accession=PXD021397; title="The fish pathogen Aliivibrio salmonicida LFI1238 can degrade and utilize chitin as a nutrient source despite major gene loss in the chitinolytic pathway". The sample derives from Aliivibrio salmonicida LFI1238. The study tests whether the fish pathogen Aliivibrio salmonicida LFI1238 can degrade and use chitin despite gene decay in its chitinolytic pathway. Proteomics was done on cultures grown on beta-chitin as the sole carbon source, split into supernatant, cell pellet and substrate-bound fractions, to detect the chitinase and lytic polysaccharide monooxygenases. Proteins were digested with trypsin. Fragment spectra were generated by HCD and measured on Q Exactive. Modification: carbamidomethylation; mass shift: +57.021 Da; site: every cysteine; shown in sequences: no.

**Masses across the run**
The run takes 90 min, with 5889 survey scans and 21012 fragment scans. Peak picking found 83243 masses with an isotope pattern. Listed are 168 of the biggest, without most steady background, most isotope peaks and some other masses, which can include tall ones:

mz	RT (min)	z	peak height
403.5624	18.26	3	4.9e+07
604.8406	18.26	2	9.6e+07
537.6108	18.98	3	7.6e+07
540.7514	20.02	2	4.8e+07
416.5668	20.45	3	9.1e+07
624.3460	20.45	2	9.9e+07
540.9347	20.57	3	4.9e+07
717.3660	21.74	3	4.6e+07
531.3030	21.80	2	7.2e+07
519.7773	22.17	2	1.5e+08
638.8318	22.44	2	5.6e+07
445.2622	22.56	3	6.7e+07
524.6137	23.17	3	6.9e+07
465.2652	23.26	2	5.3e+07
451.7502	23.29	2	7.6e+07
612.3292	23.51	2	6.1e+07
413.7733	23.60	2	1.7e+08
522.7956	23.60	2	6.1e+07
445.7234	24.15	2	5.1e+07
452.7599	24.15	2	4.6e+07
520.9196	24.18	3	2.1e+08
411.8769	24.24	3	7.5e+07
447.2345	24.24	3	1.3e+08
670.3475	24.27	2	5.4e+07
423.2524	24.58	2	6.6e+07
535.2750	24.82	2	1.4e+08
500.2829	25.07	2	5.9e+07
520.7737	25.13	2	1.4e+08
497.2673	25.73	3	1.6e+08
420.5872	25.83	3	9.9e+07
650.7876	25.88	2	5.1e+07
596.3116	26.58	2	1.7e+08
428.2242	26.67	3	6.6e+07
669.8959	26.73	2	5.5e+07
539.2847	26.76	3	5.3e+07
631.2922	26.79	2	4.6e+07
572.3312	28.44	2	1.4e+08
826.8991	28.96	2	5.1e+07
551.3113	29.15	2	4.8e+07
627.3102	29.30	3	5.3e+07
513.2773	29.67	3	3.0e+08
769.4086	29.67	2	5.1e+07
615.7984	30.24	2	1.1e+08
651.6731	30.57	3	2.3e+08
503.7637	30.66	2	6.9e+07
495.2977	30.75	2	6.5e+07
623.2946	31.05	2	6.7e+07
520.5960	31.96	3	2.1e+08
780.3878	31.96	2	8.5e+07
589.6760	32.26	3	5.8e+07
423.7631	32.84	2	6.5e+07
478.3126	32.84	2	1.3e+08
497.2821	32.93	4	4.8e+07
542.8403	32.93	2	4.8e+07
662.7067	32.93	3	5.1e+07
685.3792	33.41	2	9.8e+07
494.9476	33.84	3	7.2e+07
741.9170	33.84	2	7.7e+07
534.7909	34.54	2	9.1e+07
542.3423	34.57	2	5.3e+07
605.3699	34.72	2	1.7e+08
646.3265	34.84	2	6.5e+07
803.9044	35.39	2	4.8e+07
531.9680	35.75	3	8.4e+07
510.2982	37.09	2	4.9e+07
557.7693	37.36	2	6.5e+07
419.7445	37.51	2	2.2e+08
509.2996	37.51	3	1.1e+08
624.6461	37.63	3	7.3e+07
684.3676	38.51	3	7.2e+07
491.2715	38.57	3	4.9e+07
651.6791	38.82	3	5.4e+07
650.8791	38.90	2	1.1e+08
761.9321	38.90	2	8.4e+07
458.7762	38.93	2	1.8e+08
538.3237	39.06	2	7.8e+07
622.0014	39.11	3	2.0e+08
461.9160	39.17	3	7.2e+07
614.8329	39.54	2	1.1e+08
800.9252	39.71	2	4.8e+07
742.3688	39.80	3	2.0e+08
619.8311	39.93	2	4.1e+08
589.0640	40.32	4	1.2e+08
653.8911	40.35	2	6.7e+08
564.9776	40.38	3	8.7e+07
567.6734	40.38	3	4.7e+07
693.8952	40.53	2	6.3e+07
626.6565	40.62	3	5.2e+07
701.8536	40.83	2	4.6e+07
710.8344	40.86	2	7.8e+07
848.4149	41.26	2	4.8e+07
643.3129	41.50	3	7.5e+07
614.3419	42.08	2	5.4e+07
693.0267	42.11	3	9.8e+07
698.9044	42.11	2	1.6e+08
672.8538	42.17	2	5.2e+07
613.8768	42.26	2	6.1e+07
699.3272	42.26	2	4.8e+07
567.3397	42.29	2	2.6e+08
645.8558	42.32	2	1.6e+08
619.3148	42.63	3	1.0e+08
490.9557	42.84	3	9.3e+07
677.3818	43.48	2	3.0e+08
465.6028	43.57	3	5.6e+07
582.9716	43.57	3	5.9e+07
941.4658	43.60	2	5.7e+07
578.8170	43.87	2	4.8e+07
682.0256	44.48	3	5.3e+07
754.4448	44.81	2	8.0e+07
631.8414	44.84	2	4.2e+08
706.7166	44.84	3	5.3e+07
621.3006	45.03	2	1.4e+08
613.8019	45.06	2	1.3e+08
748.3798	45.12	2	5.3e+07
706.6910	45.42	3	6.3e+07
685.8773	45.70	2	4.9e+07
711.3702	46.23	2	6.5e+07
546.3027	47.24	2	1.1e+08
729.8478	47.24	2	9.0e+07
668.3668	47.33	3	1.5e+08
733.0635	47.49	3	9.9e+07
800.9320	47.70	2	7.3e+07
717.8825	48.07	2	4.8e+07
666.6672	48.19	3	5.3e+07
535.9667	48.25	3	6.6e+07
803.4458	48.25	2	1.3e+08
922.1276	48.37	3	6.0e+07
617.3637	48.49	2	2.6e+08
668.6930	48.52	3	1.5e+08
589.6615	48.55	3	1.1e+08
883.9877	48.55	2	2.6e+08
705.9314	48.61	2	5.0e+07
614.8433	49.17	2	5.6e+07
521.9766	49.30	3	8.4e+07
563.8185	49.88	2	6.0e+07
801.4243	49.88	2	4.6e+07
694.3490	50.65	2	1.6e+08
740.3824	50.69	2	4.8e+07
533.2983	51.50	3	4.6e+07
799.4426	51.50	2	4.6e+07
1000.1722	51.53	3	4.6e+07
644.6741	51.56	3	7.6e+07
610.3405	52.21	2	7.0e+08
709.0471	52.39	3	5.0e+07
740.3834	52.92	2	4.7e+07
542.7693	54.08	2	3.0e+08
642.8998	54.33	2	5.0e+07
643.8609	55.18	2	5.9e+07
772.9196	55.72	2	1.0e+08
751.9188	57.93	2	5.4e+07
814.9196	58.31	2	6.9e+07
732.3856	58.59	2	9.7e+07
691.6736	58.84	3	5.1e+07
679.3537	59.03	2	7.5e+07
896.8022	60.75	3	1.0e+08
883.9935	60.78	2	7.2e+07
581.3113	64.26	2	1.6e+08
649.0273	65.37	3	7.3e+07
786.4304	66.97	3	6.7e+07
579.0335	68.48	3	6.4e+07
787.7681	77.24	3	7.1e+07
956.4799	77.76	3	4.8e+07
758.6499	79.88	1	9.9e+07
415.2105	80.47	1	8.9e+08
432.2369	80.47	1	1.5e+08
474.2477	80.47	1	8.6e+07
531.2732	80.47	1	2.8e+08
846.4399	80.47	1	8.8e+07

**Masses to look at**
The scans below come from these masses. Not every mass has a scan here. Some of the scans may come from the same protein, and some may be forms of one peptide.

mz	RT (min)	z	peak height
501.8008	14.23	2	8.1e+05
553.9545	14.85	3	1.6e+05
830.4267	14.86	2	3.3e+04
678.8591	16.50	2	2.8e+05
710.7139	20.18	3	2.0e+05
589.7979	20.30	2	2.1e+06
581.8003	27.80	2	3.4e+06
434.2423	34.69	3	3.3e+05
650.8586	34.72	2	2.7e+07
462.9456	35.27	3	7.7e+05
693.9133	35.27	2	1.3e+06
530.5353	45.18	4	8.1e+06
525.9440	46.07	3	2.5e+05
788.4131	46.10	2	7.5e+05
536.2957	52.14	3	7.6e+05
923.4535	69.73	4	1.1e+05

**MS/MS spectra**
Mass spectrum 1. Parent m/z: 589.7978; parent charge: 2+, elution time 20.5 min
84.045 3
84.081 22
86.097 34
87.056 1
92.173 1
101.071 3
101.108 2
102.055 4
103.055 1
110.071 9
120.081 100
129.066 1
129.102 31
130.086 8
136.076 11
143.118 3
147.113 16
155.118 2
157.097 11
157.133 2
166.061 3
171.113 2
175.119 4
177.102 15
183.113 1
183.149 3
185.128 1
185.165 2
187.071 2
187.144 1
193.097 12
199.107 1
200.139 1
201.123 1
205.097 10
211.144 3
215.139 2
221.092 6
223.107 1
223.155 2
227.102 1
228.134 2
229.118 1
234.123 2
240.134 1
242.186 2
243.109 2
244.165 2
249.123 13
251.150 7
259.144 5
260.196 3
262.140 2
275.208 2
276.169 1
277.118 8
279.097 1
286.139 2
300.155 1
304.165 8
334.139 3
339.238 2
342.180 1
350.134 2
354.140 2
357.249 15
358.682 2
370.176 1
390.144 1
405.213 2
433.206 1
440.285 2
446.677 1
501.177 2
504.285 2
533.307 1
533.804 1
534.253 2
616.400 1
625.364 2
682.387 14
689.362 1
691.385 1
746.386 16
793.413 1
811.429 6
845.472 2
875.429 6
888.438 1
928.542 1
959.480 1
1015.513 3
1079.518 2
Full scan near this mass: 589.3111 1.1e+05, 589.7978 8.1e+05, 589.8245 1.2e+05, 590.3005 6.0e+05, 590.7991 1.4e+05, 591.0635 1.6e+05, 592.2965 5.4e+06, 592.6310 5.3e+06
Matched peaks:
y1 147.11
y2 260.20
y3 357.25
y4 504.29
y6 689.36
y7 746.39
y8 875.43
y10 1079.52
b2 157.10
b3 304.17
b4 433.21
y1-NH3 130.09
y2-H2O 242.19
y3-H2O 339.24
y4-CH4SO 440.29
y6-CH4SO 625.36
y7-CH4SO 682.39
y8-CH4SO 811.43
y10-CH4SO 1015.51
a2 129.10
a3 276.17
a4 405.21
internal GF-CO 177.10
internal PL-CO 183.15
internal EG 187.07
internal GF 205.10
internal PL 211.14
internal GGQ 243.11
internal FE-CO 249.12
internal FE 277.12
internal GFE 334.14
internal GGQM(ox) 390.14
E-H2O immonium 84.05
K-NH3 immonium 84.08
L/I immonium 86.10
Q immonium 101.07
K immonium 101.11
E immonium 102.06
F immonium 120.08
Putative peptide: VGFEGGQM(ox)PLK
Chance of being right: 99%
Close rivals: none in contention
From: Large ribosomal subunit protein uL15 (rplO, B6EPU4)

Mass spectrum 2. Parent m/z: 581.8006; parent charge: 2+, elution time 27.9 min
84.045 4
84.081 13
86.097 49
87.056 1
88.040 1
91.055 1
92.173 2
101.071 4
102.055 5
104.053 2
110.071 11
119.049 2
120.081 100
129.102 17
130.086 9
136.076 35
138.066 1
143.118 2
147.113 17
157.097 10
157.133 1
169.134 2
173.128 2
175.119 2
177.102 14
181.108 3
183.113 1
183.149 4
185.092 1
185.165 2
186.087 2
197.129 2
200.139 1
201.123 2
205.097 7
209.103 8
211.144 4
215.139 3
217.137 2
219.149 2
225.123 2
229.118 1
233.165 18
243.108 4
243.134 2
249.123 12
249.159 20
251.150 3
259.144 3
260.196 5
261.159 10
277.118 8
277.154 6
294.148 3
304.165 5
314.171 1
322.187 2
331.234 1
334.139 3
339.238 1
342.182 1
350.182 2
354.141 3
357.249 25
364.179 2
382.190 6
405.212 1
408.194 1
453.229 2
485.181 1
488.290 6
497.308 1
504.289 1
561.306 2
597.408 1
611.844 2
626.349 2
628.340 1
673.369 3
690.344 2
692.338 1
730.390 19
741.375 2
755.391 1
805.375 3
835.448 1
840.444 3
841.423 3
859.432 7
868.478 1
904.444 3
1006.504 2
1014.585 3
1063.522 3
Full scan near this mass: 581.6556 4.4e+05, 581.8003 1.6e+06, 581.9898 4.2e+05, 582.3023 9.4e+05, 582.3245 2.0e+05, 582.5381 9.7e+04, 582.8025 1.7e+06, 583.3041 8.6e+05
Compared with scan 1, this peptide measures about 15.99 Da lighter. Shared peaks include that scan's b2, b3, y1, y2 and y3. Shifted by that mass: scan 1's y4 to 488.29, y6 to 673.37, y7 to 730.39, y8 to 859.43, y10 to 1063.52.
Matched peaks:
y1 147.11
y2 260.20
y3 357.25
y4 488.29
y6 673.37
y7 730.39
y8 859.43
y9 1006.50
y10 1063.52
b2 157.10
b3 304.17
y1-NH3 130.09
y3-H2O 339.24
y8-H2O 841.42
a2 129.10
internal GF-CO 177.10
internal PL-CO 183.15
internal GQ 186.09
internal GF 205.10
internal PL 211.14
internal GGQ 243.11
internal FE-CO 249.12
internal FE 277.12
internal GFE 334.14
internal MPL 342.18
E-H2O immonium 84.05
K-NH3 immonium 84.08
L/I immonium 86.10
Q immonium 101.07
E immonium 102.06
M immonium 104.05
F immonium 120.08
Putative peptide: VGFEGGQMPLK
Chance of being right: 99%
Close rivals: none in contention
From: Large ribosomal subunit protein uL15 (rplO, B6EPU4)

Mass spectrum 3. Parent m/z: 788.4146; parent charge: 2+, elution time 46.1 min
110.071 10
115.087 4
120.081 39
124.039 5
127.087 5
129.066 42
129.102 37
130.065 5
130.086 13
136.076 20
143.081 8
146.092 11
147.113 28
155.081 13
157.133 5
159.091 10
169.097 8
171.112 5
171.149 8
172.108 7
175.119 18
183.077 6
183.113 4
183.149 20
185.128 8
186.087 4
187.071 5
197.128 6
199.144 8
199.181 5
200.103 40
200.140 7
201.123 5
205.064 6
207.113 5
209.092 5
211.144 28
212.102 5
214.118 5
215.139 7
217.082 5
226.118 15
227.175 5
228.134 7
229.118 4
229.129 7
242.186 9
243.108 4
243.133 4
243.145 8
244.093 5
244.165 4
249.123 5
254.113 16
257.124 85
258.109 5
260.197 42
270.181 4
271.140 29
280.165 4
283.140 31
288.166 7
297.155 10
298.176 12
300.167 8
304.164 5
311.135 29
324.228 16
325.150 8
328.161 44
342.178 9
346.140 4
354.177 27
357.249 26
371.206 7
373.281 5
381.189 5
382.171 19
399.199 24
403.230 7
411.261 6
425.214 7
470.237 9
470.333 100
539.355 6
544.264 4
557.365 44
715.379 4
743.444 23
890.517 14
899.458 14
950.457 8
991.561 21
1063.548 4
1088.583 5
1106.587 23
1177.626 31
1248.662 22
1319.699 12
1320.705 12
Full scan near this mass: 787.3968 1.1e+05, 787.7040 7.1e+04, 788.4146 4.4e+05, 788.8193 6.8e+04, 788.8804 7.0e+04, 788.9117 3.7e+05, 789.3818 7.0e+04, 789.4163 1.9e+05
Matched peaks:
y1 147.11
y2 260.20
y3 373.28
y4 470.33
y5 557.37
y6 743.44
y7 890.52
y8 991.56
y9 1106.59
y10 1177.63
y11 1248.66
y12 1319.70
b2 129.07
b3 257.12
b4 328.16
b5 399.20
b6 470.24
y1-H2O 129.10
y1-NH3 130.09
y2-H2O 242.19
y5-H2O 539.36
y9-H2O 1088.58
y13-H2O^2 715.38
b4-NH3 311.14
b5-H2O 381.19
b5-NH3 382.17
a3 229.13
a4 300.17
a5 371.21
internal AA-CO 115.09
internal AA 143.08
internal AQ-CO 172.11
internal PI-CO 183.15
internal AD 187.07
internal IL-CO 199.18
internal AQ 200.10
internal PI 211.14
internal AAA 214.12
internal DT 217.08
internal IL 227.18
internal TF 249.12
internal AAD 258.11
internal AQA 271.14
internal SPI-H2O 280.17
internal SPI 298.18
internal PIL 324.23
internal AQAA 342.18
internal SPIL 411.26
F immonium 120.08
W immonium 159.09
y12 iso1 1320.71
Putative peptide: GAQAAADTFWSPILK
Chance of being right: 99%
Close rivals: none in contention
From: Uncharacterized protein (VSAL_I2464, B6EK94)

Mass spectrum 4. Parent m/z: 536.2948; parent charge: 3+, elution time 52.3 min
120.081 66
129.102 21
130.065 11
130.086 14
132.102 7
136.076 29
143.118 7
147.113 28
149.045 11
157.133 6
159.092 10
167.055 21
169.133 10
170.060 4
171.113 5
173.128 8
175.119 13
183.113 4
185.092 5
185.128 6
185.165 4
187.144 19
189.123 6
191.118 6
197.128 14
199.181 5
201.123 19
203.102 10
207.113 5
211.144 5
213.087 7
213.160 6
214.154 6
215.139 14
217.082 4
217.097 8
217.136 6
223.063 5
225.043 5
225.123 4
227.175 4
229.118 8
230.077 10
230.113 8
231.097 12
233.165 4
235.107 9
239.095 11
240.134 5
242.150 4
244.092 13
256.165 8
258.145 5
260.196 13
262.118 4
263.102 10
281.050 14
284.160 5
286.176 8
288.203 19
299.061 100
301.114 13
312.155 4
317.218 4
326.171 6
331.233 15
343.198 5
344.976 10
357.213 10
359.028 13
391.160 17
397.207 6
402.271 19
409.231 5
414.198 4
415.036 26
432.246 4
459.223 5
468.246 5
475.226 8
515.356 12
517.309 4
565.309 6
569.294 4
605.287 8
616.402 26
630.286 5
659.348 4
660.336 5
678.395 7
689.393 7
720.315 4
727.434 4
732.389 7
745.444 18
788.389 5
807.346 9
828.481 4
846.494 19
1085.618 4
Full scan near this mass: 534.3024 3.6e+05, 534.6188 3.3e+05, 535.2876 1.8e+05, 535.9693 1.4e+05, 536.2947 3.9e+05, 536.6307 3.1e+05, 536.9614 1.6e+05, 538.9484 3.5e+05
Matched peaks: none
Putative peptide: no peptide assigned

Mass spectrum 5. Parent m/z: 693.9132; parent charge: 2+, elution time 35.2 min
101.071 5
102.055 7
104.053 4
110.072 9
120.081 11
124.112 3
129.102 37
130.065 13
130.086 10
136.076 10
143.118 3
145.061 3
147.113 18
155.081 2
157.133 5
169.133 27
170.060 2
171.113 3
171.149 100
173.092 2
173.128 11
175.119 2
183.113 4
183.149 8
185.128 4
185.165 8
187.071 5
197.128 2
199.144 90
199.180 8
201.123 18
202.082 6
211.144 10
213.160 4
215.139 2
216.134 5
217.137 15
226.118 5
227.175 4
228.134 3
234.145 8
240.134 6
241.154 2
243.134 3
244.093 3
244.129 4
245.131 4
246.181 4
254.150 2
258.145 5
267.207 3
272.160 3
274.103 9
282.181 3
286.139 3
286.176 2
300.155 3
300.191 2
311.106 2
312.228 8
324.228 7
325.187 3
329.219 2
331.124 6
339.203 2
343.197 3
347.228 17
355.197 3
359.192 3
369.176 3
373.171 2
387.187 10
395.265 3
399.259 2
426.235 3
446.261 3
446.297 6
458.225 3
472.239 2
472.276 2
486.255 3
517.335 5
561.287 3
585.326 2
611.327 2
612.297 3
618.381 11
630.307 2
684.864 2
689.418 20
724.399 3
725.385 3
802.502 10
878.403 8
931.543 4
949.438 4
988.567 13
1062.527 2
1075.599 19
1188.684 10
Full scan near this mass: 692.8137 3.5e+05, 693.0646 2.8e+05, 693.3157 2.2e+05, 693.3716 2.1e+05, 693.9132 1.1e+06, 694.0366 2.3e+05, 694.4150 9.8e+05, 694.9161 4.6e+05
Matched peaks:
y1 147.11
y2 246.18
y3 347.23
y4 446.30
y5 517.34
y6 618.38
y7 689.42
y8 802.50
y9 931.54
y10 988.57
y11 1075.60
y12 1188.68
b2 199.14
b3 312.23
b4 399.26
b6 585.33
y1-H2O 129.10
y1-NH3 130.09
y3-H2O 329.22
a2 171.15
internal AV-CO 143.12
internal SG 145.06
internal AT-H2O 155.08
internal IA-CO 157.13
internal AV 171.11
internal AT 173.09
internal LS-CO 173.13
internal LS-H2O 183.11
internal IA 185.13
internal VL-CO 185.17
internal GE 187.07
internal LS 201.12
internal VL 213.16
internal EI-CO 215.14
internal ATA-H2O 226.12
internal LSG-H2O 240.13
internal EI 243.13
internal ATA 244.13
internal TAV-H2O 254.15
internal LSG 258.15
internal TAV 272.16
internal SGE 274.10
internal VLS-H2O 282.18
internal IAT 286.18
internal GEI 300.16
internal VLS 300.19
internal ATAV 343.20
internal LSGE 387.19
E immonium 102.06
Putative peptide: VVLSGEIATAVTVK
Chance of being right: 99%
Close rivals: none in contention
From: Large ribosomal subunit protein uL15 (rplO, B6EPU4)

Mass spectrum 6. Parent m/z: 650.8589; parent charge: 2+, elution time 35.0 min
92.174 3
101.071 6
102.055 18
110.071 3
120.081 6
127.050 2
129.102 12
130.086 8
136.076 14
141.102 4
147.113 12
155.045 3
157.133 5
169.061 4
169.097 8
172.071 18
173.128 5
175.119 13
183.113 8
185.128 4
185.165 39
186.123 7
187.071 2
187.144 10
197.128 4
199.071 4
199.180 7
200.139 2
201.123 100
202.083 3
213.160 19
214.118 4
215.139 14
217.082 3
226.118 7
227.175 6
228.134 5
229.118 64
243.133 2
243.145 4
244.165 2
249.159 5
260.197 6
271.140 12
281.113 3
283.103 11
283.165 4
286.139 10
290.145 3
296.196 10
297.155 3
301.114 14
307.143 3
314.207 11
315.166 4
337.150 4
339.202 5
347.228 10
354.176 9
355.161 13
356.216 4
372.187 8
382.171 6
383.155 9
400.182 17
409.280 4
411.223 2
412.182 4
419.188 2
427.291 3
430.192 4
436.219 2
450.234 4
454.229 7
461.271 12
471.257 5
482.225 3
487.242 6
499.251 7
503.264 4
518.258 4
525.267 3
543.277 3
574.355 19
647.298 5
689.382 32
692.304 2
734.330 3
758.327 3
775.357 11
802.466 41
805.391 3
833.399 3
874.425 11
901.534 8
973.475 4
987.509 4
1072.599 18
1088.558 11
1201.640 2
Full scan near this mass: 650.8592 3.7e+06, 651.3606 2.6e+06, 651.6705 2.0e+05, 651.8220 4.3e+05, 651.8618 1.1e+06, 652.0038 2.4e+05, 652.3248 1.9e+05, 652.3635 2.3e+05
Matched peaks:
y1 147.11
y2 260.20
y3 347.23
y4 461.27
y5 574.36
y6 689.38
y7 802.47
y8 901.53
y10 1072.60
y11 1201.64
b2 229.12
b3 286.14
b4 400.18
b5 499.25
y1-H2O 129.10
y1-NH3 130.09
b4-H2O 382.17
b4-NH3 383.16
b5-NH3 482.23
a2 201.12
a4 372.19
a5 471.26
internal EG-H2O 169.06
internal GN 172.07
internal VI-CO 185.17
internal NV-CO 186.12
internal EG 187.07
internal LN-CO 200.14
internal NS 202.08
internal VI 213.16
internal NV 214.12
internal LN 228.13
internal GNV 271.14
internal EGN-H2O 283.10
internal LNS-H2O 297.16
internal EGN 301.11
internal LNS 315.17
internal DLNS 430.19
E immonium 102.06
Putative peptide: VEGNVIDLNSLK
Chance of being right: 99%
Close rivals: none in contention
From: Large ribosomal subunit protein uL15 (rplO, B6EPU4)

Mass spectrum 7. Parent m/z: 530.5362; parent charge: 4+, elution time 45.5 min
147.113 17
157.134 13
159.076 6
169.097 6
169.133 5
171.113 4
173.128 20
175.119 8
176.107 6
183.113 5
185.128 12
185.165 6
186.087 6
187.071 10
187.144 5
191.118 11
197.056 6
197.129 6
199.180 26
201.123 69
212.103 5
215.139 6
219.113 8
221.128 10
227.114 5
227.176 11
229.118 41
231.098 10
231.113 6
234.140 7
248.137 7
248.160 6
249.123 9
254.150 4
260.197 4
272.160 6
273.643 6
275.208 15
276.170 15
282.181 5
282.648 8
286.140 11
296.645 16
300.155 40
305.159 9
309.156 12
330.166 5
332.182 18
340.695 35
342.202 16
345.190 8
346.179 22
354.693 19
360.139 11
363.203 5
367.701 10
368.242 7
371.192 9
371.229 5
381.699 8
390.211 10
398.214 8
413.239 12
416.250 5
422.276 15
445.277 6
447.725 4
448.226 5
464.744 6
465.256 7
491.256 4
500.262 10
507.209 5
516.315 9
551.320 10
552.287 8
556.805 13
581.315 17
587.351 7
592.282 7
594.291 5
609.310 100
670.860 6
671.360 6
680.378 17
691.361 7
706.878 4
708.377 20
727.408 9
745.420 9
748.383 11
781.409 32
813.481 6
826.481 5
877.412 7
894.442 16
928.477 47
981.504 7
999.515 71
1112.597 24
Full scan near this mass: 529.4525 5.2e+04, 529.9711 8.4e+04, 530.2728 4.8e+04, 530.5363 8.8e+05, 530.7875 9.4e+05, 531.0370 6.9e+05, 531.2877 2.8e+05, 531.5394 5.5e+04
Matched peaks:
y1 147.11
b4^2 231.10
b9 999.52
b9^2 500.26
b10 1112.60
b10^2 556.81
y4-H2O^2 248.16
b9-H2O 981.50
b9-H2O^2 491.26
b13-NH3^2 691.36
Putative peptide: GHHEAELKPLAQSHATKHK
Chance of being right: 60%
Close rivals: anything else, 40%
From: Myoglobin (MB, P68082, Equus caballus), a common contaminant, if the peptide is right

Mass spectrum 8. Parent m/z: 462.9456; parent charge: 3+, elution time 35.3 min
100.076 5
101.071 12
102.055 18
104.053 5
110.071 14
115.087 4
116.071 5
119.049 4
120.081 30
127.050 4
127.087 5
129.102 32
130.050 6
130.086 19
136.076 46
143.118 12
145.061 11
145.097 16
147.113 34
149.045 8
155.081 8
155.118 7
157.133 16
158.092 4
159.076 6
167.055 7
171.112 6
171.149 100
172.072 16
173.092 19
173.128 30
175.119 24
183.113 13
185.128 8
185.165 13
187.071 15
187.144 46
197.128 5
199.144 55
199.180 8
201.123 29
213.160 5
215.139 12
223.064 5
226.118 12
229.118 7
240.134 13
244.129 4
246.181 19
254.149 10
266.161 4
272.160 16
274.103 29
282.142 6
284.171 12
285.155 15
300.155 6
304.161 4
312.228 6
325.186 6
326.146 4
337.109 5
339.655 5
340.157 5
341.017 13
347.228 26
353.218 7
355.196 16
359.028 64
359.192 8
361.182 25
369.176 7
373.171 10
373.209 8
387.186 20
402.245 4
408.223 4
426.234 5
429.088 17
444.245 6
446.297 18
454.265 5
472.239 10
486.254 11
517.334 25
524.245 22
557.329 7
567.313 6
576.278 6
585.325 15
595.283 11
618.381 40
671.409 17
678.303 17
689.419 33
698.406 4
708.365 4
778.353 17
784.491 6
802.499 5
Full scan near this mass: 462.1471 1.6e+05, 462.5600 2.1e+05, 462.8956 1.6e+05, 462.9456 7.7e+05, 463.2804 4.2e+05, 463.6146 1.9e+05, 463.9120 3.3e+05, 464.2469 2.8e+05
Same neutral mass as scan 5, in a different charge state and at about the same time. Recurring here: scan 5's y1, y2, y3, y4, y5, y6, y7 and y8.
Matched peaks:
y1 147.11
y2 246.18
y3 347.23
y4 446.30
y5 517.33
y6 618.38
y7 689.42
y8 802.50
b2 199.14
b3 312.23
b6 585.33
b7 698.41
y1-H2O 129.10
y1-NH3 130.09
y4-NH3^2 215.14
y7-H2O 671.41
y8-H2O 784.49
b6-H2O 567.31
a2 171.15
a6 557.33
internal ATA-H2O 226.12
internal ATA 244.13
internal TAV-H2O 254.15
internal TAV 272.16
internal SGE 274.10
internal GEI-H2O 282.14
internal GEI 300.16
internal TAVT 373.21
internal LSGE 387.19
E immonium 102.06
Putative peptide: VVLSGEIATAVTVK
Chance of being right: 99%
Close rivals: none in contention
From: Large ribosomal subunit protein uL15 (rplO, B6EPU4)

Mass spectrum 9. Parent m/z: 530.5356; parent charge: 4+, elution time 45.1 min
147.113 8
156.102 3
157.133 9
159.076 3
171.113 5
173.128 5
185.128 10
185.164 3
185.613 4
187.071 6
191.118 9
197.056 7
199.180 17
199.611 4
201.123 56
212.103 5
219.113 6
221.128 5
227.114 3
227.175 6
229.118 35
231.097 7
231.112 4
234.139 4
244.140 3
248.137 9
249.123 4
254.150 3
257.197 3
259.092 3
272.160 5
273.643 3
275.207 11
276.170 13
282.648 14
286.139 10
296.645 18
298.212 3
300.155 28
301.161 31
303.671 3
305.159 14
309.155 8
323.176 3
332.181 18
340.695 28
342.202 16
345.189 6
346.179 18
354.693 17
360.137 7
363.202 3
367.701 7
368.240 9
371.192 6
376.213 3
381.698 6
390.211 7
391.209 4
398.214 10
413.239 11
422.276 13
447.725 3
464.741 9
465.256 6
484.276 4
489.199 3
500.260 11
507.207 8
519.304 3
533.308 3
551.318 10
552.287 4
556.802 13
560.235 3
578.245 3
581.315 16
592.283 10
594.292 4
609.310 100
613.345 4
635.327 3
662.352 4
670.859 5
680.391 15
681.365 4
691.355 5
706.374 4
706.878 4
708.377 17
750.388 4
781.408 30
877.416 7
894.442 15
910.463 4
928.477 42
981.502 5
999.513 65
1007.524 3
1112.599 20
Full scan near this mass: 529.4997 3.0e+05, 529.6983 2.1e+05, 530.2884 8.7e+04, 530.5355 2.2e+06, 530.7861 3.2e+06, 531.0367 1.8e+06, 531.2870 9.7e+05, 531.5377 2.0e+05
Matched peaks:
y1 147.11
b4^2 231.10
b9 999.51
b9^2 500.26
b10 1112.60
b10^2 556.80
b9-H2O 981.50
b13-NH3^2 691.36
Putative peptide: GHHEAELKPLAQSHATKHK
Chance of being right: 60%
Close rivals: anything else, 40%
From: Myoglobin (MB, P68082, Equus caballus), a common contaminant, if the peptide is right

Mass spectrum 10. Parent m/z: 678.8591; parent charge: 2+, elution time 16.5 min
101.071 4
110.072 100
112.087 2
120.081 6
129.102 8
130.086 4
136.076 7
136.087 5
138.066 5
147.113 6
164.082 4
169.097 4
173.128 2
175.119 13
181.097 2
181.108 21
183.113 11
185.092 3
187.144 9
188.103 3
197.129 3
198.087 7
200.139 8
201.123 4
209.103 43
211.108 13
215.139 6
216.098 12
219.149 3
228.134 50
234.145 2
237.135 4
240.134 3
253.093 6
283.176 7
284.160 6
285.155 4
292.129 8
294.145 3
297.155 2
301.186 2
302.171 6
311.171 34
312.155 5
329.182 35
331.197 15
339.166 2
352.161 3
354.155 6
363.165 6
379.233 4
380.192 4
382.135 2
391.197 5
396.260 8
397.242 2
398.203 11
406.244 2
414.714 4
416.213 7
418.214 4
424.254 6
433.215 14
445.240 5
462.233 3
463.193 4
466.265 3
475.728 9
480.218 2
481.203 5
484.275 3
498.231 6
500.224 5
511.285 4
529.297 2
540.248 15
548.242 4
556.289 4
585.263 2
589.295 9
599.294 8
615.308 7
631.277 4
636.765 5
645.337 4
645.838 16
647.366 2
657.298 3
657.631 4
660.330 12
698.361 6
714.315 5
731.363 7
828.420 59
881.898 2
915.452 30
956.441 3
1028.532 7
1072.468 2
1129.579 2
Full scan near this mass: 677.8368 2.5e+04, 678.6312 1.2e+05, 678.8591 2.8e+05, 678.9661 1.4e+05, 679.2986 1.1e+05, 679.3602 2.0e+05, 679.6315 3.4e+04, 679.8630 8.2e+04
Matched peaks:
y1 147.11
y2 234.15
y3 331.20
y4 445.24
y6 589.30
y7 660.33
y8 731.36
y9 828.42
y9^2 414.71
y10 915.45
y11 1028.53
y12 1129.58
b2 228.13
b3 329.18
b5 529.30
y1-H2O 129.10
y1-NH3 130.09
y12-H2O^2 556.29
b2-NH3 211.11
b3-H2O 311.17
b3-NH3 312.16
b4-H2O 424.25
b5-H2O 511.29
a2 200.14
a3 301.19
internal AGS-H2O 198.09
internal AGS 216.10
internal PAA 240.13
internal TLS-H2O 284.16
internal PAAG 297.16
internal TLS 302.17
internal NTLS 416.21
internal PAAGSN 498.23
Putative peptide: LNTLSPAAGSNPSK
Chance of being right: 99%
Close rivals: none in contention
From: Large ribosomal subunit protein uL15 (rplO, B6EPU4)
Likely also present: HAYQVVHDELM(ox)M(ox)DGNSR [z=3] - y1 175.12, b2 209.10, y4 433.22, b4 500.22, y5 548.24, b5 599.29, b6 698.36

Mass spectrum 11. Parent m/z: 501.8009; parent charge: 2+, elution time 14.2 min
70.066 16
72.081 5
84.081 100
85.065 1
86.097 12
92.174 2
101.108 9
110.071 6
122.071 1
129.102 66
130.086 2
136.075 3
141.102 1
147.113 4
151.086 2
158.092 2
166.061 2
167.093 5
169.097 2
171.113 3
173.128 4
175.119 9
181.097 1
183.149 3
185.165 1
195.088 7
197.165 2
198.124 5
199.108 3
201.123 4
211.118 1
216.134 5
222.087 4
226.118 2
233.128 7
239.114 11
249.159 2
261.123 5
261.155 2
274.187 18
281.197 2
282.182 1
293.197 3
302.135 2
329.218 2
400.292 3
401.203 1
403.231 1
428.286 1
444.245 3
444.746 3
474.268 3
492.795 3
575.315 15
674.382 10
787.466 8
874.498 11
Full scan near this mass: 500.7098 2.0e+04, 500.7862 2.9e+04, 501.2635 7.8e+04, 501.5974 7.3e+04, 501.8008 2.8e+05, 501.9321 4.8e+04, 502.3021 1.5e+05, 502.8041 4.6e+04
Matched peaks:
y1 175.12
y2 274.19
y3 403.23
y4 474.27
y5 575.32
y6 674.38
y7 787.47
y8 874.50
b2 216.13
b3 329.22
b4 428.29
y1-NH3 158.09
b2-H2O 198.12
b2-NH3 199.11
a1 101.11
a4 400.29
p-H2O^2 492.80
internal TAE 302.14
internal VTAE 401.20
V immonium 72.08
K-NH3 immonium 84.08
L/I immonium 86.10
Putative peptide: KSLVTAEVR
Chance of being right: 99%
Close rivals: none in contention
From: Large ribosomal subunit protein uL15 (rplO, B6EPU4)

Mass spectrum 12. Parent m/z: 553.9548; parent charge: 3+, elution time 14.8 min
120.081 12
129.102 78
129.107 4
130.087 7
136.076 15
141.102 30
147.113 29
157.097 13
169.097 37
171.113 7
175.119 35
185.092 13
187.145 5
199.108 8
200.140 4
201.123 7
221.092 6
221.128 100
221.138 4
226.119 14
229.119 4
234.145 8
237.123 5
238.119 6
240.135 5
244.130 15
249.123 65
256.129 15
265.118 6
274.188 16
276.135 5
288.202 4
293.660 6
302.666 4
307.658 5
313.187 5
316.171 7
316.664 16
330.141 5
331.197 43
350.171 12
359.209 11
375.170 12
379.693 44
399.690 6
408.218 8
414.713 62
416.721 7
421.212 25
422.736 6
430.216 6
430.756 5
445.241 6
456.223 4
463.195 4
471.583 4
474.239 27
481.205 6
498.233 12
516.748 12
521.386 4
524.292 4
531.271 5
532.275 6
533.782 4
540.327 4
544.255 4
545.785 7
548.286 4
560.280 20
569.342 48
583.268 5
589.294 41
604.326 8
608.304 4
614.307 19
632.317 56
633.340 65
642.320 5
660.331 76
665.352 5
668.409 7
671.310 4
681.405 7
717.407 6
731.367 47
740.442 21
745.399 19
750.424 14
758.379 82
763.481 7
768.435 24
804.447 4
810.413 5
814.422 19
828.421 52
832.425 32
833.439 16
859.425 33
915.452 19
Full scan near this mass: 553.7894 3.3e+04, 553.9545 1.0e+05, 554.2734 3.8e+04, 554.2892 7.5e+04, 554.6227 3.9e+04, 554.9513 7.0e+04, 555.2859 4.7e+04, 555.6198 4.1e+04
Against scan 10, this peptide measures about 303.14 Da heavier. Recurring here: scan 10's y3, y4, y6, y7, y8, y9, y9^2 and y10. Moved by the same mass: scan 10's b2 to 531.27 (b4 here), b3 to 632.32 (b5 here).
Matched peaks:
y1 147.11
y2 234.15
y3 331.20
y4 445.24
y5 532.28
y6 589.29
y7 660.33
y8 731.37
y9 828.42
y9^2 414.71
y10 915.45
b4 531.27
b5 632.32
b5^2 316.66
b6 745.40
b7^2 416.72
y1-H2O 129.10
y1-NH3 130.09
y3-H2O 313.19
y3-H2O^2 157.10
y7-H2O 642.32
y9-H2O 810.41
b5-H2O 614.31
b5-H2O^2 307.66
b6-CH4SO 681.41
b7-CH4SO 768.44
b7-H2O 814.42
a5 604.33
a6 717.41
internal SPA-H2O 238.12
internal PAA 240.14
internal SPA 256.13
internal AGSN 330.14
internal PAAGSN 498.23
Putative peptide: M(ox)RLNTLSPAAGSNPSK
Chance of being right: 99%
Close rivals: none in contention
From: Large ribosomal subunit protein uL15 (rplO, B6EPU4)
Likely also present: TFTPTGQAER [z=2] - y1 175.12, b2 249.12, b3 350.17, y5 560.28, y7 758.38, y8 859.43

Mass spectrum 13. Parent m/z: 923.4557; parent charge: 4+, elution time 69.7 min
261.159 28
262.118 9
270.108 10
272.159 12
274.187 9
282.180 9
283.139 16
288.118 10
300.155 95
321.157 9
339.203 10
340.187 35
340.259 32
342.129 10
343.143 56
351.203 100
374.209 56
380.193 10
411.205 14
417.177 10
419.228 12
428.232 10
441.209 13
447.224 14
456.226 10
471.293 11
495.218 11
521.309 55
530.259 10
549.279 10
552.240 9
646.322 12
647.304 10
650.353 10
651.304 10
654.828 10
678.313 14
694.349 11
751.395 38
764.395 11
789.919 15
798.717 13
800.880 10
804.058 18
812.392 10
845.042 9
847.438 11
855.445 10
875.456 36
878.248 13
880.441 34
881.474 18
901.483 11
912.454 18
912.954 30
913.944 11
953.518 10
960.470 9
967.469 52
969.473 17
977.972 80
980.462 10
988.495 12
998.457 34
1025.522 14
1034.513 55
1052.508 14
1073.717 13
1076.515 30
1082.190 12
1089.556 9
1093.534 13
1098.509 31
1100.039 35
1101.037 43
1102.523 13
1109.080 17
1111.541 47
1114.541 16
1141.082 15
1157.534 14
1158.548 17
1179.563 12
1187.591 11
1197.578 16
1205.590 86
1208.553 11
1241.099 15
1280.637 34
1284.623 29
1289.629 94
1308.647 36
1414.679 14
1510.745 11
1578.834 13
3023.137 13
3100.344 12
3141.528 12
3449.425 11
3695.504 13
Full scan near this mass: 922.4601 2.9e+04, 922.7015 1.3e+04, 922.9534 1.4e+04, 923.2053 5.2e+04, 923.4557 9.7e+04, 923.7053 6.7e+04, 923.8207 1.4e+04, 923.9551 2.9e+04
Matched peaks: none
Putative peptide: no reliable match

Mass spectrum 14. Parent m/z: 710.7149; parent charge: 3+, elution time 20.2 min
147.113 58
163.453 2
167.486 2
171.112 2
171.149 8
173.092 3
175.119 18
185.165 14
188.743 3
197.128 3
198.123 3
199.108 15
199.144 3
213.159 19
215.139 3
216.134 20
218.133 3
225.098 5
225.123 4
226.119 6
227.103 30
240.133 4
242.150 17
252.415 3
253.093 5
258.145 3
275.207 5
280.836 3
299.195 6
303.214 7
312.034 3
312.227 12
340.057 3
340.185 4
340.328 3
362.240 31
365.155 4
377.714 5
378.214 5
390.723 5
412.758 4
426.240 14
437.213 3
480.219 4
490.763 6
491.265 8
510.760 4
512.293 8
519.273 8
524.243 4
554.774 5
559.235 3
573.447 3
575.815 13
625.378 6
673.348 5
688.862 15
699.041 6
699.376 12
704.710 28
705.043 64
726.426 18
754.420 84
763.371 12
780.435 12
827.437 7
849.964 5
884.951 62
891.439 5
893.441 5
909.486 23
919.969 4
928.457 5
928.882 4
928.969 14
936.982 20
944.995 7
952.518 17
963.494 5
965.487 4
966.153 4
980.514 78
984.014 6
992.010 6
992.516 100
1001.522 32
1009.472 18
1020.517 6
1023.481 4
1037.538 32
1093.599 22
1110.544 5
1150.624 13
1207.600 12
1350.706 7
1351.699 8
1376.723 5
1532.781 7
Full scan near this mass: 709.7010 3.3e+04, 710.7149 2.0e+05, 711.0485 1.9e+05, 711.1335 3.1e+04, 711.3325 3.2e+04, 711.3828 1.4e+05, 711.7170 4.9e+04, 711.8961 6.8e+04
Matched peaks: none
Putative peptide: no confident match

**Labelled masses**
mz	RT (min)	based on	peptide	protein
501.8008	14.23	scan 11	KSLVTAEVR	rplO
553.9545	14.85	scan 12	M(ox)RLNTLSPAAGSNPSK	rplO
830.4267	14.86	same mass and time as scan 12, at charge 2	M(ox)RLNTLSPAAGSNPSK	rplO
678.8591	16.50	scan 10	LNTLSPAAGSNPSK	rplO
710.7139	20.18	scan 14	unknown	-
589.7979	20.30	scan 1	VGFEGGQM(ox)PLK	rplO
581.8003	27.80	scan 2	VGFEGGQMPLK	rplO
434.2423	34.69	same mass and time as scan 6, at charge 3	VEGNVIDLNSLK	rplO
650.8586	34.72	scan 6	VEGNVIDLNSLK	rplO
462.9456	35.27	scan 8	VVLSGEIATAVTVK	rplO
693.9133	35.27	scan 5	VVLSGEIATAVTVK	rplO
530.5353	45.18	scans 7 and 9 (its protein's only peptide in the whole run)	GHHEAELKPLAQSHATKHK (uncertain)	MB of Equus caballus, a contaminant, if the peptide is right (rests on one peptide)
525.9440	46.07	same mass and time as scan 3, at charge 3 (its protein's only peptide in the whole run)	GAQAAADTFWSPILK	Uncharacterized protein (B6EK94) (rests on one peptide)
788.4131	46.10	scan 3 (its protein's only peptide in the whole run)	GAQAAADTFWSPILK	Uncharacterized protein (B6EK94) (rests on one peptide)
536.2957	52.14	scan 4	unknown	-
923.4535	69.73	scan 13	unknown	-

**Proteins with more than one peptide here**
- Scans 1, 2, 5, 6, 8, 10, 11 and 12: 6 peptides of Large ribosomal subunit protein uL15 (rplO, B6EPU4). These scans cover residues 1-16, 48-58, 70-78, 85-96 and 110-123 of its 144 residues.